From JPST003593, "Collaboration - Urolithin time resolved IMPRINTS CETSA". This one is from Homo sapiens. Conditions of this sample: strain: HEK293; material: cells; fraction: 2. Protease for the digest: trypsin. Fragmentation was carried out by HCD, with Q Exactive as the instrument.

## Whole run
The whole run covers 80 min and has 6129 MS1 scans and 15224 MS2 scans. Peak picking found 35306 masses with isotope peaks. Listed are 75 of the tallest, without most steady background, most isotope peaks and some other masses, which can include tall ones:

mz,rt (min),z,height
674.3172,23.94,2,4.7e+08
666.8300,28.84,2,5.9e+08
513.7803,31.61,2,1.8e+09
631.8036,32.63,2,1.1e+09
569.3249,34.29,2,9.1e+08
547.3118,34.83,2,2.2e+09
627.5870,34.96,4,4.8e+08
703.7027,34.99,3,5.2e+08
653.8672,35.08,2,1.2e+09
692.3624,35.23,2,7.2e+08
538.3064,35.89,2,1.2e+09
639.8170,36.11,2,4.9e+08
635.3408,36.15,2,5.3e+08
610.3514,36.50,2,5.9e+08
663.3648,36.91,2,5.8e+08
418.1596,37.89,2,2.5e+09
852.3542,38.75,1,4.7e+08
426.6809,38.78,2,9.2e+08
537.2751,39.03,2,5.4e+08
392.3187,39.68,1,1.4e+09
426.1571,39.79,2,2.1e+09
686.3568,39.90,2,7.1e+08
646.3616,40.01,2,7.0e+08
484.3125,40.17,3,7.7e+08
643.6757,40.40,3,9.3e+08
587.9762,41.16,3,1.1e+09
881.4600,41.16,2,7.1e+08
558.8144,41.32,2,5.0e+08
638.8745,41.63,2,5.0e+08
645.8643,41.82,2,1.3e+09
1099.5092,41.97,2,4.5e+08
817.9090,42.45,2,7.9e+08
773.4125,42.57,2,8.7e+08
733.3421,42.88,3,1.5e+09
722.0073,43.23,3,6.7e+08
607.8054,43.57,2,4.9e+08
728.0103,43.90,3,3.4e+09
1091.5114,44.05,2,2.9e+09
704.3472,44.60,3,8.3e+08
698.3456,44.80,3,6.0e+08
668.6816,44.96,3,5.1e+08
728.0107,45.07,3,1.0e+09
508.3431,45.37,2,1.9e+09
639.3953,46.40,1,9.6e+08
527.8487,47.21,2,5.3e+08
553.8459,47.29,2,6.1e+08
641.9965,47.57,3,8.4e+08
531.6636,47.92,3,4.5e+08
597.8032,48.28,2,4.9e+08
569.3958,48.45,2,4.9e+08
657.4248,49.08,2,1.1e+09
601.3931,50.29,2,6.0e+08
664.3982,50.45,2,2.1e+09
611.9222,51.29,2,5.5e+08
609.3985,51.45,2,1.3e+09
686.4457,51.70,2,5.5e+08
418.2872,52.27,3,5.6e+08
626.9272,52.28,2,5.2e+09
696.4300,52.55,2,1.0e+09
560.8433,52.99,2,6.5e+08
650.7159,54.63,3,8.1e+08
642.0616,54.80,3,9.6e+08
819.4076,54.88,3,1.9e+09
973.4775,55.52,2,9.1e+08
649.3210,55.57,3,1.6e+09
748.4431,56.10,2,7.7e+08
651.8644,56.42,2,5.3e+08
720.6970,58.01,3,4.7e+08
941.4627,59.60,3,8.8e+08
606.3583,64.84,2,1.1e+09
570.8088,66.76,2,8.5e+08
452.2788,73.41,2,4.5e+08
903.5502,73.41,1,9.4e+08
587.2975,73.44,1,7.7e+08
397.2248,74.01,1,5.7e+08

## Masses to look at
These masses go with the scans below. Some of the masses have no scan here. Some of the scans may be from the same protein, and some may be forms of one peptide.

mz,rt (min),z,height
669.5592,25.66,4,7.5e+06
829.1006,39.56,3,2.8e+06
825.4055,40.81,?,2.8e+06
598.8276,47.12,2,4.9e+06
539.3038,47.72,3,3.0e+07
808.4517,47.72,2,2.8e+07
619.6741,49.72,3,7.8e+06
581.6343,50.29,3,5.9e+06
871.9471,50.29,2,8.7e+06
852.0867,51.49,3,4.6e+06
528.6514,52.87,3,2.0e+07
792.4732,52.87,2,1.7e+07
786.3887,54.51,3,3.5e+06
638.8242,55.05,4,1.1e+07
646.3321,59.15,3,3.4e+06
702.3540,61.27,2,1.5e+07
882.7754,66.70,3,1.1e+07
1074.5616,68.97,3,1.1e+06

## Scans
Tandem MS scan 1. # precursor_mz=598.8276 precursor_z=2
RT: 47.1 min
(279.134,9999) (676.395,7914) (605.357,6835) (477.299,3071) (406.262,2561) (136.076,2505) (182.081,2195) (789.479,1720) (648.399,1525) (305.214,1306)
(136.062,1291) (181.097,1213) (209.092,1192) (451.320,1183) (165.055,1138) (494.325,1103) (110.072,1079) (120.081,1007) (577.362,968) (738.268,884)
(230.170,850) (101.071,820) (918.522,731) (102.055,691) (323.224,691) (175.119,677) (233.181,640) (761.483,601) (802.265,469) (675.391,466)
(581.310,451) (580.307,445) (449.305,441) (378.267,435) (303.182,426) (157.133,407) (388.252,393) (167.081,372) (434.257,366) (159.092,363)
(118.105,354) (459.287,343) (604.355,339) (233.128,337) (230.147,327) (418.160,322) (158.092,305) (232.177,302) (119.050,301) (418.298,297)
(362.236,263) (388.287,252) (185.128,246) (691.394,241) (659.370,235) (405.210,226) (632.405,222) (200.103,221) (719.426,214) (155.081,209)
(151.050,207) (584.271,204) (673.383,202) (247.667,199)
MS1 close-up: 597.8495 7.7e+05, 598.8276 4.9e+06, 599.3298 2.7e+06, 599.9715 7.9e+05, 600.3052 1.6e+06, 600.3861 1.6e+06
Top candidate: (+304.21)-TAQAIEPY
Posterior probability: 99%
Source protein: Sister chromatid cohesion protein PDS5 homolog B (PDS5B, Q9NTI5)
Matched peaks: 182.081 [y1], 279.134 [y2], 406.262 [b1], 477.299 [b2], 605.357 [b3], 676.395 [b4], 789.479 [b5], 918.522 [b6], 459.287 [b2-H2O], 659.370 [b4-NH3], 378.267 [a1], 449.305 [a2], 577.362 [a3], 648.399 [a4], 761.483 [a5], 157.133 [int AI-CO], 185.128 [int AI], 200.103 [int AQ], 101.071 [imm(Q)], 102.055 [imm(E)], 136.076 [imm(Y)], 305.214 [intact tag]

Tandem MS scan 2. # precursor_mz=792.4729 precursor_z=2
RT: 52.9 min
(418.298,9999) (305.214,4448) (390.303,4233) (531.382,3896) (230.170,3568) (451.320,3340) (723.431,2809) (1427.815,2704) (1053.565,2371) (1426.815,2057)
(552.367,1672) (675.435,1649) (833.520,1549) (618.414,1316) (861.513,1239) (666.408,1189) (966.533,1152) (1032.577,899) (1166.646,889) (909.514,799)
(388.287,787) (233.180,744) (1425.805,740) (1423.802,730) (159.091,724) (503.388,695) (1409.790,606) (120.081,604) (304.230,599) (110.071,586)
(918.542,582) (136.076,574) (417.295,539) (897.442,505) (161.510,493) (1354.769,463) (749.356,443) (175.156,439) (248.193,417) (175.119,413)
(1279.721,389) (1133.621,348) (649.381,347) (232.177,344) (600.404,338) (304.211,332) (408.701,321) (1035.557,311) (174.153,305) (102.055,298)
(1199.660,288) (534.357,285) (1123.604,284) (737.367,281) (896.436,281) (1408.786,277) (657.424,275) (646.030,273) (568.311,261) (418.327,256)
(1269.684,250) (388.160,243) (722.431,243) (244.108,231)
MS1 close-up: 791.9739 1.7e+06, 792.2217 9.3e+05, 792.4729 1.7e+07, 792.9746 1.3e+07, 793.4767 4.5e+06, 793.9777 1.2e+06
Top candidate: (+304.21)-LISGWGNTK(+304.21)
Posterior probability: 99%
Source protein: Trypsin (P00761, Sus scrofa), a common contaminant
Matched peaks: 451.320 [y1], 552.367 [y2], 666.408 [y3], 723.431 [y4], 909.514 [y5], 966.533 [y6], 1053.565 [y7], 1166.646 [y8], 418.298 [b1], 531.382 [b2], 618.414 [b3], 675.435 [b4], 861.513 [b5], 918.542 [b6], 1032.577 [b7], 1133.621 [b8], 534.357 [y2-H2O], 649.381 [y3-NH3], 1035.557 [y7-H2O], 600.404 [b3-H2O], 657.424 [b4-H2O], 390.303 [a1], 503.388 [a2], 833.520 [a5], 244.108 [int GW], 388.160 [int SGWG], 159.091 [imm(W)], 305.214 [intact tag]

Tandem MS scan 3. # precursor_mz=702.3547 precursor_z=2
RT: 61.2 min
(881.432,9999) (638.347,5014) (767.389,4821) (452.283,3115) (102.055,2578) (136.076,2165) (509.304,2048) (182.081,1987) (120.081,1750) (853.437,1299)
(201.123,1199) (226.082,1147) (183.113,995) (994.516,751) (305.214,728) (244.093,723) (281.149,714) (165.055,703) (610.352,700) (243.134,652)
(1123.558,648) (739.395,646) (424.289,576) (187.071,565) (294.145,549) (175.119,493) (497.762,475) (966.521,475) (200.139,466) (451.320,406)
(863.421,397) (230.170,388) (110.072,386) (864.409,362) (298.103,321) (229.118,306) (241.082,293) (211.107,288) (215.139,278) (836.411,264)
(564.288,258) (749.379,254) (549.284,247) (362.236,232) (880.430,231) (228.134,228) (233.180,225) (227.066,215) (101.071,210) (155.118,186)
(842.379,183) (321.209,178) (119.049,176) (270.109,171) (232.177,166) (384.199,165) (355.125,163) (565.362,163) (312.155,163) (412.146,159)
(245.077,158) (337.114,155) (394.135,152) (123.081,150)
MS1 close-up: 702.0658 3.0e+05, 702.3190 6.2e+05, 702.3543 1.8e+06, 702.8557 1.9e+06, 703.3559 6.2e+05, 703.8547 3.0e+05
Top candidate: (+304.21)-FGEENIEVY
Posterior probability: 99%
Source protein: Thioredoxin reductase 1, cytoplasmic (TXNRD1, Q16881)
Matched peaks: 182.081 [y1], 281.149 [y2], 452.283 [b1], 509.304 [b2], 638.347 [b3], 767.389 [b4], 881.432 [b5], 994.516 [b6], 1123.558 [b7], 749.379 [b4-H2O], 863.421 [b5-H2O], 864.409 [b5-NH3], 424.289 [a1], 610.352 [a3], 739.395 [a4], 853.437 [a5], 966.521 [a6], 187.071 [int GE], 200.139 [int NI-CO], 201.123 [int EV-CO], 211.107 [int EV-H2O], 215.139 [int IE-CO], 226.082 [int EN-H2O], 228.134 [int NI], 229.118 [int EV], 243.134 [int IE], 244.093 [int EN], 102.055 [imm(E)], 120.081 [imm(F)], 136.076 [imm(Y)], 305.214 [intact tag]

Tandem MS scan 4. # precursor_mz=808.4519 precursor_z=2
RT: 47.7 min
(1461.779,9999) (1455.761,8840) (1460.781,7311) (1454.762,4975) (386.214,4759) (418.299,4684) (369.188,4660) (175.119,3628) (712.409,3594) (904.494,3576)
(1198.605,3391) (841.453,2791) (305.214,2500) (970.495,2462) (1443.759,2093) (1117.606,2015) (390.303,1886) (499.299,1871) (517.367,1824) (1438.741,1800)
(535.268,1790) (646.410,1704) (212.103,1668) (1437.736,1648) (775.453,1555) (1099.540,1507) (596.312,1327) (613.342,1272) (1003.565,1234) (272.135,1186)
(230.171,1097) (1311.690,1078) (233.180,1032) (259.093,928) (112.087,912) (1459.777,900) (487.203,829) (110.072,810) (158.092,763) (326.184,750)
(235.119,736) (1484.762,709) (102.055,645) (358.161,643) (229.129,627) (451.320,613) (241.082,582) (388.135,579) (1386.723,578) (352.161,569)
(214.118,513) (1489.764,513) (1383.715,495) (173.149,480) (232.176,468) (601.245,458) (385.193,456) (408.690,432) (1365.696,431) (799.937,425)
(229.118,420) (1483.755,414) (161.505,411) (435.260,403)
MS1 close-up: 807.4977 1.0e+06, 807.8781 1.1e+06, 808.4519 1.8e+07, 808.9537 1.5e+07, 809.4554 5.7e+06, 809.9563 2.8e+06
Top candidate: (+304.21)-LVEEEVNIPNR
Posterior probability: 99%
Source protein: Methionine adenosyltransferase 2 subunit beta (MAT2B, Q9NZL9)
Matched peaks: 175.119 [y1], 386.214 [y3], 499.299 [y4], 613.342 [y5], 712.409 [y6], 841.453 [y7], 970.495 [y8], 1099.540 [y9], 1198.605 [y10], 418.299 [b1], 517.367 [b2], 646.410 [b3], 775.453 [b4], 904.494 [b5], 1003.565 [b6], 1117.606 [b7], 158.092 [y1-NH3], 272.135 [y2-NH3], 369.188 [y3-NH3], 596.312 [y5-NH3], 390.303 [a1], 799.937 [p-NH3(2+)], 212.103 [int PN], 214.118 [int VN], 229.118 [int VE], 241.082 [int EE-H2O], 259.093 [int EE], 358.161 [int VEE], 388.135 [int EEE], 487.203 [int VEEE], 102.055 [imm(E)], 112.087 [imm(R-NH3)], 305.214 [intact tag]

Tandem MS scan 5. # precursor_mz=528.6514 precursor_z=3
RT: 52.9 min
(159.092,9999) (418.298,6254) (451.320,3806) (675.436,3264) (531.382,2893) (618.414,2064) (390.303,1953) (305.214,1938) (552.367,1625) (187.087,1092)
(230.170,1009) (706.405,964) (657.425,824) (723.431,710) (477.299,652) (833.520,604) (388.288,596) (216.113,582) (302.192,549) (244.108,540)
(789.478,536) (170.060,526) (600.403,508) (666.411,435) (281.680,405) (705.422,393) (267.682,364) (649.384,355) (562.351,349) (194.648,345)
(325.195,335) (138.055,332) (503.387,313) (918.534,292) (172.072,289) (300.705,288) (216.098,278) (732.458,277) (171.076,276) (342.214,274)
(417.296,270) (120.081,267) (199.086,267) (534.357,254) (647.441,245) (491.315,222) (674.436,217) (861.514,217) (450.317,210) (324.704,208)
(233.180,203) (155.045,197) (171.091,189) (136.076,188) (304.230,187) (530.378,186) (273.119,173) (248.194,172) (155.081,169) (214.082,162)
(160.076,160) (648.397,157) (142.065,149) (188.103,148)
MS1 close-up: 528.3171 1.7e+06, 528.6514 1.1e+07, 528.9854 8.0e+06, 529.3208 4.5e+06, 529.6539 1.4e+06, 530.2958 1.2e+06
Same neutral mass as scan 2, in a different charge state and at about the same time. The peaks in common include scan 2's b3, b4, b5, b6, y1, y2, y3 and y4.
Top candidate: (+304.21)-LISGWGNTK(+304.21)
Posterior probability: 99%
Source protein: Trypsin (P00761, Sus scrofa), a common contaminant
Matched peaks: 451.320 [y1], 552.367 [y2], 666.411 [y3], 723.431 [y4], 418.298 [b1], 531.382 [b2], 618.414 [b3], 675.436 [b4], 861.514 [b5], 918.534 [b6], 534.357 [y2-H2O], 267.682 [y2-H2O(2+)], 648.397 [y3-H2O], 649.384 [y3-NH3], 324.704 [y3-H2O(2+)], 325.195 [y3-NH3(2+)], 705.422 [y4-H2O], 706.405 [y4-NH3], 600.403 [b3-H2O], 657.425 [b4-H2O], 390.303 [a1], 503.387 [a2], 647.441 [a4], 833.520 [a5], 172.072 [int GN], 188.103 [int NT-CO], 216.098 [int NT], 216.113 [int GW-CO], 244.108 [int GW], 273.119 [int GNT], 159.092 [imm(W)], 305.214 [intact tag]

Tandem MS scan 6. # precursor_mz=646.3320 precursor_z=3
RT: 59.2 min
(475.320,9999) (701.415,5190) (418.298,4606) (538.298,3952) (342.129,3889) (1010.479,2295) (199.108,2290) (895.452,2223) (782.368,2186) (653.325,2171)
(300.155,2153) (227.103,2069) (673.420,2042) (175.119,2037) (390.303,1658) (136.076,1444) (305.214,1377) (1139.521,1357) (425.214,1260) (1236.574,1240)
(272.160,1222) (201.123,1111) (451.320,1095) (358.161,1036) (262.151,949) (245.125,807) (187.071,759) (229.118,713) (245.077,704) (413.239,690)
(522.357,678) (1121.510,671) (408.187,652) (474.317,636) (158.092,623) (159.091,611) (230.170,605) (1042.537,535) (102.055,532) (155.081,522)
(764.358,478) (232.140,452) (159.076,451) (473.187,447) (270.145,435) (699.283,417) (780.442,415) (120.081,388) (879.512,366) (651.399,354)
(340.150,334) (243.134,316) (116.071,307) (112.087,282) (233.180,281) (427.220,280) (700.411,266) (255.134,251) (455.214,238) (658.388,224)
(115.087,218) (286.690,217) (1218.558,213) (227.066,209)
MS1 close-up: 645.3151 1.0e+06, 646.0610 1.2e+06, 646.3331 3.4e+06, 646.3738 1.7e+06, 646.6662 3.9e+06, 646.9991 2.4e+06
Top candidate: (+304.21)-LGPEPEDLEDLYSR
Posterior probability: 99%
Source protein: 26S proteasome regulatory subunit 6B (PSMC4, P43686)
Matched peaks: 175.119 [y1], 262.151 [y2], 425.214 [y3], 538.298 [y4], 653.325 [y5], 782.368 [y6], 895.452 [y7], 1010.479 [y8], 1139.521 [y9], 1236.574 [y10], 418.298 [b1], 475.320 [b2], 701.415 [b4], 1042.537 [b7], 158.092 [y1-NH3], 245.125 [y2-NH3], 408.187 [y3-NH3], 764.358 [y6-H2O], 1121.510 [y9-H2O], 1218.558 [y10-H2O], 390.303 [a1], 673.420 [a4], 155.081 [int GP], 199.108 [int PE-CO], 201.123 [int DL-CO], 227.066 [int ED-H2O], 227.103 [int PE], 229.118 [int DL], 243.134 [int LE], 245.077 [int ED], 340.150 [int EDL-H2O], 342.129 [int PED], 358.161 [int EDL], 455.214 [int PEDL], 473.187 [int DLED], 699.283 [int PEDLED], 102.055 [imm(E)], 112.087 [imm(R-NH3)], 136.076 [imm(Y)], 305.214 [intact tag]

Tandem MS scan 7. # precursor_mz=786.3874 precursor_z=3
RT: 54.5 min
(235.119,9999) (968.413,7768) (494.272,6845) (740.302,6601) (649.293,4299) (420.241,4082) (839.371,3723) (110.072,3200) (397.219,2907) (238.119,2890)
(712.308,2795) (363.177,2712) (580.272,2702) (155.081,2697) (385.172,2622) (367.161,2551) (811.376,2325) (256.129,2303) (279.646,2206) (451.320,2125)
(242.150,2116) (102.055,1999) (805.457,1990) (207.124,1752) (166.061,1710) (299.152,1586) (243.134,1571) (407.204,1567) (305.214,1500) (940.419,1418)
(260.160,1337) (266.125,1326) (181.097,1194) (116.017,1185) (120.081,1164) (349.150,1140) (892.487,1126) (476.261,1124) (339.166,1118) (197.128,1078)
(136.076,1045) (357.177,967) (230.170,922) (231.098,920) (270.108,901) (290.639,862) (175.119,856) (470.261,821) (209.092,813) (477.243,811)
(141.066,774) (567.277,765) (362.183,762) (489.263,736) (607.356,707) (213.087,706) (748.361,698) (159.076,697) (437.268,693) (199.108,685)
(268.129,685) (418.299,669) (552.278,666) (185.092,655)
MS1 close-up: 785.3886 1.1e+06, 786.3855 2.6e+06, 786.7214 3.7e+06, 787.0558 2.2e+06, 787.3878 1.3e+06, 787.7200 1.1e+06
Top candidate: (+304.21)-DC(+57.02)C(+57.02)VEPGTELSPTLPHQL
Posterior probability: 99%
Source protein: Calcium/calmodulin-dependent protein kinase type 1 (CAMK1, Q14012)
Matched peaks: 260.160 [y2], 397.219 [y3], 494.272 [y4], 607.356 [y5], 805.457 [y7], 892.487 [y8], 420.241 [b1], 580.272 [b2], 740.302 [b3], 839.371 [b4], 968.413 [b5], 242.150 [y2-H2O], 243.134 [y2-NH3], 476.261 [y4-H2O], 477.243 [y4-NH3], 552.278 [a2], 712.308 [a3], 811.376 [a4], 940.419 [a5], 238.119 [int PGT-H2O], 256.129 [int PGT], 363.177 [int PHQ], 385.172 [int EPGT], 102.055 [imm(E)], 110.072 [imm(H)], 305.214 [intact tag]

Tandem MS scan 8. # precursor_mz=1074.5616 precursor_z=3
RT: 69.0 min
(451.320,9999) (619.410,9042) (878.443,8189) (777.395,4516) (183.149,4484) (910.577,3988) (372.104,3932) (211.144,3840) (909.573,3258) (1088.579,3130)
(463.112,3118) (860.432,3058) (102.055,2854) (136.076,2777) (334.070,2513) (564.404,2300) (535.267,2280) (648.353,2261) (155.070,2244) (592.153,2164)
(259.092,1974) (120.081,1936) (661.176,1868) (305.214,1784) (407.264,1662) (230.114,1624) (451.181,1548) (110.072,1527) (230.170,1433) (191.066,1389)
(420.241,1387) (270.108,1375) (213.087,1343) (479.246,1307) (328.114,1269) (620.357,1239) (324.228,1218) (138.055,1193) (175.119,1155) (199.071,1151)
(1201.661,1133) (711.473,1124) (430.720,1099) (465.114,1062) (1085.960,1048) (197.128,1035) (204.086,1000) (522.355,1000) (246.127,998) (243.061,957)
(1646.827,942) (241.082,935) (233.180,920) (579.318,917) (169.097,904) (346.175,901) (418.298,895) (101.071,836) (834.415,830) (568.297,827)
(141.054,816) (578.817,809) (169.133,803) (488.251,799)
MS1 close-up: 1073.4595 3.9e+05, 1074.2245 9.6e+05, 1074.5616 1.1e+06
Top candidate: (+304.21)-DDIETPLLTEAAPILEDGNC(+57.02)EPAK(+304.21) isolated at M+2
Posterior probability: 90%
Source protein: Protein FAM114A2 (FAM114A2, Q9NRY5)
Matched peaks: 451.320 [y1], 522.355 [y2], 619.410 [y3], 1646.827 [y12], 420.241 [b1], 535.267 [b2], 648.353 [b3], 777.395 [b4], 878.443 [b5], 1088.579 [b7], 1201.661 [b8], 860.432 [b5-H2O], 620.357 [a3], 324.228 [int PLL], 568.297 [int PILED], 102.055 [imm(E)], 305.214 [intact tag]

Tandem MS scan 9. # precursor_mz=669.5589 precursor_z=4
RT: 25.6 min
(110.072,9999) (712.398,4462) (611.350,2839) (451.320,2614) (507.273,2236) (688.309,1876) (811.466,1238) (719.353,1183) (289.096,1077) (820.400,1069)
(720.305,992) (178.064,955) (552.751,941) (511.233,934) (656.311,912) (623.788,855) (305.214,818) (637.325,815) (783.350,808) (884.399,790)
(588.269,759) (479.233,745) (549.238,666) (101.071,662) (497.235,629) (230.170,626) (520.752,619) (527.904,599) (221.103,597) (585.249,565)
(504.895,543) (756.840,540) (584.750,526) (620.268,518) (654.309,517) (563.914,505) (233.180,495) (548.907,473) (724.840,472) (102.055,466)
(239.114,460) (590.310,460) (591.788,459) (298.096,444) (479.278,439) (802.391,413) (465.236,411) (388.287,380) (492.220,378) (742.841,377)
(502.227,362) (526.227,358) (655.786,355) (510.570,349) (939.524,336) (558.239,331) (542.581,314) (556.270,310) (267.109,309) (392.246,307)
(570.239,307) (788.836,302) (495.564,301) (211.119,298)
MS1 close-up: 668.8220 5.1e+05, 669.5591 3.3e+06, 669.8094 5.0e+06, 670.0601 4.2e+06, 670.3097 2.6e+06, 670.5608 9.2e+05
Top candidate: (+304.21)-SDM(+15.99)ETHM(+15.99)AAEHC(+57.02)QVTC(+57.02)K(+304.21)
Posterior probability: 99%
Source protein: TRAF-type zinc finger domain-containing protein 1 (TRAFD1, O14545)
Matched peaks: 451.320 [y1], 611.350 [y2], 712.398 [y3], 811.466 [y4], 939.524 [y5], 392.246 [b1], 507.273 [b2], 654.309 [b3], 783.350 [b4], 884.399 [b5], 511.233 [b6(2+)], 584.750 [b7(2+)], 620.268 [b8(2+)], 655.786 [b9(2+)], 720.305 [b10(2+)], 788.836 [b11(2+)], 526.227 [b11(3+)], 590.310 [b3-CH4SO], 719.353 [b4-CH4SO], 820.400 [b5-CH4SO], 502.227 [b6-H2O(2+)], 479.278 [a2], 211.119 [int TH-CO], 221.103 [int TH-H2O], 239.114 [int TH], 267.109 [int EH], 289.096 [int C(+57.02)Q], 298.096 [int HC(+57.02)], 101.071 [imm(Q)], 102.055 [imm(E)], 110.072 [imm(H)], 305.214 [intact tag], 585.249 [b7(2+)+i]

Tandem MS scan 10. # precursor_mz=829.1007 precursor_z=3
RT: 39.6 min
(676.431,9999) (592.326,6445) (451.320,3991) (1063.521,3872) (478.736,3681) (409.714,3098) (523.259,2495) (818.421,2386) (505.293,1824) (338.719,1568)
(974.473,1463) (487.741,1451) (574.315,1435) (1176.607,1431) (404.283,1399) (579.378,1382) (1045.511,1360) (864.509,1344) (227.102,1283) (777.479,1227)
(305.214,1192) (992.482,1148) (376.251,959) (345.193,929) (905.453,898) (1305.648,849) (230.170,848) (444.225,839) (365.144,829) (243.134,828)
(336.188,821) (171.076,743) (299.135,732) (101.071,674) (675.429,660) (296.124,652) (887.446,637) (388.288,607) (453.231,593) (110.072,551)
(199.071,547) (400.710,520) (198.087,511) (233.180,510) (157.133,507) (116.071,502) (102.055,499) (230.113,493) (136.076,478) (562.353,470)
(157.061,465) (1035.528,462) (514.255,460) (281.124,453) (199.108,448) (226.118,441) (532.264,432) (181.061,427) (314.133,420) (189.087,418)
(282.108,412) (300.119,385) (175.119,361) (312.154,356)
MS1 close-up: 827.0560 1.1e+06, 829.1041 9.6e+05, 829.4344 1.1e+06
Top candidate: (+304.21)-AESPESSAIESTQSTPQK(+304.21)
Posterior probability: 99%
Source protein: Sister chromatid cohesion protein PDS5 homolog B (PDS5B, Q9NTI5)
Matched peaks: 451.320 [y1], 579.378 [y2], 676.431 [y3], 338.719 [y3(2+)], 777.479 [y4], 864.509 [y5], 376.251 [b1], 505.293 [b2], 592.326 [b3], 818.421 [b5], 905.453 [b6], 992.482 [b7], 1063.521 [b8], 1176.607 [b9], 1305.648 [b10], 562.353 [y2-NH3], 574.315 [b3-H2O], 887.446 [b6-H2O], 974.473 [b7-H2O], 1045.511 [b8-H2O], 1035.528 [a8], 171.076 [int ST-H2O], 189.087 [int ST], 199.108 [int TP], 226.118 [int PQ], 227.102 [int PE], 230.113 [int TQ], 243.134 [int IE], 296.124 [int ESP-H2O], 314.133 [int ESP], 101.071 [imm(Q)], 102.055 [imm(E)], 305.214 [intact tag]

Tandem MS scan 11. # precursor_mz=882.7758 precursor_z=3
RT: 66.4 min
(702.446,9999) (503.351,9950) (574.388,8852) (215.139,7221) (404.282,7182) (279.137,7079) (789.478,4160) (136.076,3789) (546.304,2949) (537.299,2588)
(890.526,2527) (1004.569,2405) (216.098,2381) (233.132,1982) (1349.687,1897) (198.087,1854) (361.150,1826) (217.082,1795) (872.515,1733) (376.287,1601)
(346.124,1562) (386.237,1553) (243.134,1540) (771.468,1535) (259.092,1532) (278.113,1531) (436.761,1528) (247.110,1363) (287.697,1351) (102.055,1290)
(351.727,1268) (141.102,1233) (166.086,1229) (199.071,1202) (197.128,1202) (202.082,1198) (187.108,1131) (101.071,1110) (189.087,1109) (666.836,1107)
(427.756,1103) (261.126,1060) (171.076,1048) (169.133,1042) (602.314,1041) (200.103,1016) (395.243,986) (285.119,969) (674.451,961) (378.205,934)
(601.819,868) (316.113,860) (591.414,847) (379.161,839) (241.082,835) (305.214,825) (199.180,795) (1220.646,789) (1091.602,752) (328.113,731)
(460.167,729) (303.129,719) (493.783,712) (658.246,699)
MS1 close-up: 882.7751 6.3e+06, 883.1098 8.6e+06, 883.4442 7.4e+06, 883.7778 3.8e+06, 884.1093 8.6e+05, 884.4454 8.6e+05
Top candidate: (+304.21)-VVAQSTNSEEIIEGEYNTVM(+15.99)L
Posterior probability: 99%
Source protein: Thioredoxin reductase 1, cytoplasmic (TXNRD1, Q16881)
Matched peaks: 279.137 [y2], 378.205 [y3], 404.282 [b1], 503.351 [b2], 574.388 [b3], 702.446 [b4], 789.478 [b5], 890.526 [b6], 1004.569 [b7], 1091.602 [b8], 1220.646 [b9], 1349.687 [b10], 215.139 [y2-CH4SO], 261.126 [y2-H2O], 771.468 [b5-H2O], 872.515 [b6-H2O], 376.287 [a1], 674.451 [a4], 171.076 [int ST-H2O], 189.087 [int ST], 198.087 [int QS-H2O], 199.071 [int SE-H2O], 200.103 [int AQ], 202.082 [int NS], 216.098 [int QS], 217.082 [int SE], 241.082 [int EE-H2O], 243.134 [int EI], 247.110 [int VM(+15.99)], 259.092 [int EE], 278.113 [int YN], 285.119 [int STN-H2O], 303.129 [int STN], 316.113 [int EGE], 328.113 [int SEE-H2O], 346.124 [int SEE], 361.150 [int YNT-H2O], 379.161 [int YNT], 460.167 [int NSEE], 101.071 [imm(Q)], 102.055 [imm(E)], 136.076 [imm(Y)], 305.214 [intact tag]

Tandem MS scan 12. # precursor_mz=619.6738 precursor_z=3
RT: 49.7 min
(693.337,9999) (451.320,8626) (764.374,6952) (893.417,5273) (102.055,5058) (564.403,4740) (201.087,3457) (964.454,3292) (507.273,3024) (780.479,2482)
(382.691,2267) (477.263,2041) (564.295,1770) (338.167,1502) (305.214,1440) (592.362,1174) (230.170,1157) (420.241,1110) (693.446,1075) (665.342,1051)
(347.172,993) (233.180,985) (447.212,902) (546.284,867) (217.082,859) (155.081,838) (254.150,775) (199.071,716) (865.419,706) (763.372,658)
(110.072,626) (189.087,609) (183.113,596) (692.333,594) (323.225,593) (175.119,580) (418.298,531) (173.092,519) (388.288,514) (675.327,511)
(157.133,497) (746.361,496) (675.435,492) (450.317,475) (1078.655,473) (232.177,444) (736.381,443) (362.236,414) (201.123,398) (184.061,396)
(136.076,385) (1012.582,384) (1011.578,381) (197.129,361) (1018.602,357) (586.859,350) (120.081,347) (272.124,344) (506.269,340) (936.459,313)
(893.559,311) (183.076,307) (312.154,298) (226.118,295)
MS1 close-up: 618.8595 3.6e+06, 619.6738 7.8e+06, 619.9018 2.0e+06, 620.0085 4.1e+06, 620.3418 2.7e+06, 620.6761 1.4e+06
Top candidate: (+304.21)-GDSEAEALSEIK(+304.21)
Posterior probability: 99%
Source protein: FK506-binding protein 15 (FKBP15, Q5T1M5)
Matched peaks: 451.320 [y1], 564.403 [y2], 693.446 [y3], 780.479 [y4], 893.559 [y5], 362.236 [b1], 477.263 [b2], 564.295 [b3], 693.337 [b4], 764.374 [b5], 893.417 [b6], 964.454 [b7], 675.435 [y3-H2O], 546.284 [b3-H2O], 675.327 [b4-H2O], 746.361 [b5-H2O], 665.342 [a4], 736.381 [a5], 865.419 [a6], 936.459 [a7], 173.092 [int EA-CO], 183.076 [int EA-H2O], 183.113 [int LS-H2O], 189.087 [int SE-CO], 199.071 [int SE-H2O], 201.087 [int EA], 201.123 [int LS], 217.082 [int SE], 272.124 [int AEA], 102.055 [imm(E)], 305.214 [intact tag]

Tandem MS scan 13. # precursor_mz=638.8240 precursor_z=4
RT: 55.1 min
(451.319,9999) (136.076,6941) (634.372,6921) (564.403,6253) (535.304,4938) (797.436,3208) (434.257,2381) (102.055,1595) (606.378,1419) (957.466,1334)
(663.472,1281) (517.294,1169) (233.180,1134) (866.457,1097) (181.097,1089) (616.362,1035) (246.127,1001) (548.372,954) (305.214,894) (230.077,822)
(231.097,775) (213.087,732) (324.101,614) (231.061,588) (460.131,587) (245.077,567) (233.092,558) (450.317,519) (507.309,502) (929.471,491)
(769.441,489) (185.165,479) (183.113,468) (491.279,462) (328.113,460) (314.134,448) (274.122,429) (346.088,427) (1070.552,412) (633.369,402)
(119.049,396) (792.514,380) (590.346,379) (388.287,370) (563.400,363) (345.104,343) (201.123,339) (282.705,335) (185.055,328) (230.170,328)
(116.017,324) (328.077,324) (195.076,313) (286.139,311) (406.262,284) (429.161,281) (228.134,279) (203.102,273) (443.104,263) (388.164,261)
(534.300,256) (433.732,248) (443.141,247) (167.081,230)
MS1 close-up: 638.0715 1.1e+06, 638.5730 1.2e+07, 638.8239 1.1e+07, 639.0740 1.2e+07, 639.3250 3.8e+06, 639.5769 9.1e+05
Top candidate: (+304.21)-ETVYC(+57.02)LNDDDETEVLK(+304.21) isolated at M+1
Posterior probability: 99%
Source protein: X-ray repair cross-complementing protein 5 (XRCC5, P13010)
Matched peaks: 451.319 [y1], 564.403 [y2], 282.705 [y2(2+)], 663.472 [y3], 792.514 [y4], 434.257 [b1], 535.304 [b2], 634.372 [b3], 797.436 [b4], 957.466 [b5], 1070.552 [b6], 517.294 [b2-H2O], 616.362 [b3-H2O], 406.262 [a1], 507.309 [a2], 606.378 [a3], 769.441 [a4], 929.471 [a5], 183.113 [int TV-H2O], 201.123 [int TV], 203.102 [int ET-CO], 213.087 [int ET-H2O], 228.134 [int LN], 230.077 [int ND], 231.061 [int DD], 231.097 [int ET], 245.077 [int DE], 246.127 [int C(+57.02)L-CO], 274.122 [int C(+57.02)L], 324.101 [int YC(+57.02)], 345.104 [int NDD], 346.088 [int DDD], 388.164 [int C(+57.02)LN], 460.131 [int NDDD], 102.055 [imm(E)], 136.076 [imm(Y)], 305.214 [intact tag]

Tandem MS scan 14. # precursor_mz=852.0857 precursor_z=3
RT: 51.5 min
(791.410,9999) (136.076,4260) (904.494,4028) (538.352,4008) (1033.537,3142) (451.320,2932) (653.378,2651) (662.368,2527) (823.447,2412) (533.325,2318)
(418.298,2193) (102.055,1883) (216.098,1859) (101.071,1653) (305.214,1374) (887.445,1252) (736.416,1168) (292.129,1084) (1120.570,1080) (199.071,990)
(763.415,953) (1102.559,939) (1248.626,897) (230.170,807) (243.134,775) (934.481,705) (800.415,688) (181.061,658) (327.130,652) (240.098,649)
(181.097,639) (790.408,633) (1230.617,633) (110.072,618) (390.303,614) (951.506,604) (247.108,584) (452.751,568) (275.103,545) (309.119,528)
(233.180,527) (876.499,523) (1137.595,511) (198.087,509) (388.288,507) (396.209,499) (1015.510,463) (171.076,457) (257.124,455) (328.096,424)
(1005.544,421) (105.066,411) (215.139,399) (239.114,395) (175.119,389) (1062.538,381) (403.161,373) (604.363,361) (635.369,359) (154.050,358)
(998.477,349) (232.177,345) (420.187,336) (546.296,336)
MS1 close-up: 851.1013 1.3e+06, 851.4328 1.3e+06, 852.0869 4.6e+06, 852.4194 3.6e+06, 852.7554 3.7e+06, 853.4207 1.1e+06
Top candidate: (+304.21)-IN(+0.98)EELESQYQQSM(+15.99)DSK(+304.21)
Posterior probability: 99%
Source protein: Small acidic protein (SMAP, O00193)
Matched peaks: 451.320 [y1], 538.352 [y2], 653.378 [y3], 800.415 [y4], 887.445 [y5], 1015.510 [y6], 418.298 [b1], 533.325 [b2], 662.368 [b3], 791.410 [b4], 904.494 [b5], 1033.537 [b6], 1120.570 [b7], 1248.626 [b8], 635.369 [y3-H2O], 736.416 [y4-CH4SO], 823.447 [y5-CH4SO], 951.506 [y6-CH4SO], 998.477 [y6-NH3], 1102.559 [b7-H2O], 1230.617 [b8-H2O], 390.303 [a1], 763.415 [a4], 876.499 [a5], 1005.544 [a6], 198.087 [int SQ-H2O], 215.139 [int EL-CO], 216.098 [int SQ], 243.134 [int EL], 257.124 [int QQ], 292.129 [int QY], 420.187 [int QYQ], 101.071 [imm(Q)], 102.055 [imm(E)], 136.076 [imm(Y)], 305.214 [intact tag]

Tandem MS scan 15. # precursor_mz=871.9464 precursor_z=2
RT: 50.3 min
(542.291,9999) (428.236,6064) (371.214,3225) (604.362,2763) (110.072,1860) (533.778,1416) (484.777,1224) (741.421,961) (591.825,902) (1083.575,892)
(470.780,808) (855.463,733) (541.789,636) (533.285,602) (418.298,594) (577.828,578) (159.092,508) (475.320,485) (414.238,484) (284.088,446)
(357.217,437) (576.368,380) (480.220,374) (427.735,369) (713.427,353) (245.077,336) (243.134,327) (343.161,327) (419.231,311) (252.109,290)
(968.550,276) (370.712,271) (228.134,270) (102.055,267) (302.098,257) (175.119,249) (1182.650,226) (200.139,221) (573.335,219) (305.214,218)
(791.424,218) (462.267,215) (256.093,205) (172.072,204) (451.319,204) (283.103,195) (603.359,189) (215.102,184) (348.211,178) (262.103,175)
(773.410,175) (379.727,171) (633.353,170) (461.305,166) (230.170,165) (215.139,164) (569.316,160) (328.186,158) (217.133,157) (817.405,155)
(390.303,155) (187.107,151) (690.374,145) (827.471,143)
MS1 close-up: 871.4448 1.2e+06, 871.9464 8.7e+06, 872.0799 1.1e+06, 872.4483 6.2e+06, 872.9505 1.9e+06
Top candidate: (+304.21)-LGEHNIDVLEGNE
Posterior probability: 99%
Source protein: Trypsin (P00761, Sus scrofa), a common contaminant
Matched peaks: 262.103 [y2], 418.298 [b1], 475.320 [b2], 604.362 [b3], 741.421 [b4], 855.463 [b5], 968.550 [b6], 484.777 [b6(2+)], 1083.575 [b7], 542.291 [b7(2+)], 1182.650 [b8], 591.825 [b8(2+)], 245.077 [y2-NH3], 302.098 [y3-NH3], 533.285 [b7-H2O(2+)], 533.778 [b7-NH3(2+)], 390.303 [a1], 576.368 [a3], 713.427 [a4], 827.471 [a5], 172.072 [int GN], 187.107 [int DV-CO], 200.139 [int NI-CO], 215.102 [int DV], 215.139 [int LE-CO], 228.134 [int NI], 243.134 [int LE], 252.109 [int HN], 328.186 [int IDV], 343.161 [int NID], 480.220 [int HNID], 102.055 [imm(E)], 110.072 [imm(H)], 305.214 [intact tag]

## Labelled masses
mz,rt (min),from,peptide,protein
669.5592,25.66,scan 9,(+304.21)-SDM(+15.99)ETHM(+15.99)AAEHC(+57.02)QVTC(+57.02)K(+304.21),TRAFD1
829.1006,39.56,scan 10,(+304.21)-AESPESSAIESTQSTPQK(+304.21),PDS5B
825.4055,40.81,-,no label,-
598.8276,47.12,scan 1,(+304.21)-TAQAIEPY,PDS5B
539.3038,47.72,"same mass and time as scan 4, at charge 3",(+304.21)-LVEEEVNIPNR,MAT2B
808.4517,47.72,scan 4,(+304.21)-LVEEEVNIPNR,MAT2B
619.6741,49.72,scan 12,(+304.21)-GDSEAEALSEIK(+304.21),FKBP15
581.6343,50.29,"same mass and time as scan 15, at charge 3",(+304.21)-LGEHNIDVLEGNE,"Trypsin (P00761) of Sus scrofa, a contaminant"
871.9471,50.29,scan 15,(+304.21)-LGEHNIDVLEGNE,"Trypsin (P00761) of Sus scrofa, a contaminant"
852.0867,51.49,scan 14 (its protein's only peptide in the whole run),(+304.21)-IN(+0.98)EELESQYQQSM(+15.99)DSK(+304.21),SMAP (rests on one peptide)
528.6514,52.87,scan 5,(+304.21)-LISGWGNTK(+304.21),"Trypsin (P00761) of Sus scrofa, a contaminant"
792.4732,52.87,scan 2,(+304.21)-LISGWGNTK(+304.21),"Trypsin (P00761) of Sus scrofa, a contaminant"
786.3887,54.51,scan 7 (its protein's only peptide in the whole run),(+304.21)-DC(+57.02)C(+57.02)VEPGTELSPTLPHQL,CAMK1 (rests on one peptide)
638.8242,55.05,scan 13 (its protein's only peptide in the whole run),(+304.21)-ETVYC(+57.02)LNDDDETEVLK(+304.21) isolated at M+1,XRCC5 (rests on one peptide)
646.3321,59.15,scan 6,(+304.21)-LGPEPEDLEDLYSR,PSMC4
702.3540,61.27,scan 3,(+304.21)-FGEENIEVY,TXNRD1
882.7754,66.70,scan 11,(+304.21)-VVAQSTNSEEIIEGEYNTVM(+15.99)L,TXNRD1
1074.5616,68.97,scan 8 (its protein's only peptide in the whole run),(+304.21)-DDIETPLLTEAAPILEDGNC(+57.02)EPAK(+304.21) isolated at M+2,FAM114A2 (rests on one peptide)

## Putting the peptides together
- Scans 1 and 10: 2 peptides of Sister chromatid cohesion protein PDS5 homolog B (PDS5B, Q9NTI5). These scans cover residues 225-232 and 1356-1373 of its 1447 residues.
- Scans 2, 5 and 15: 2 peptides of Trypsin (P00761, Sus scrofa), a common contaminant. These scans cover residues 58-70 and 125-133 of its 231 residues.
- Scans 3 and 11: 2 peptides of Thioredoxin reductase 1, cytoplasmic (TXNRD1, Q16881). These scans cover residues 419-439 and 544-552 of its 649 residues.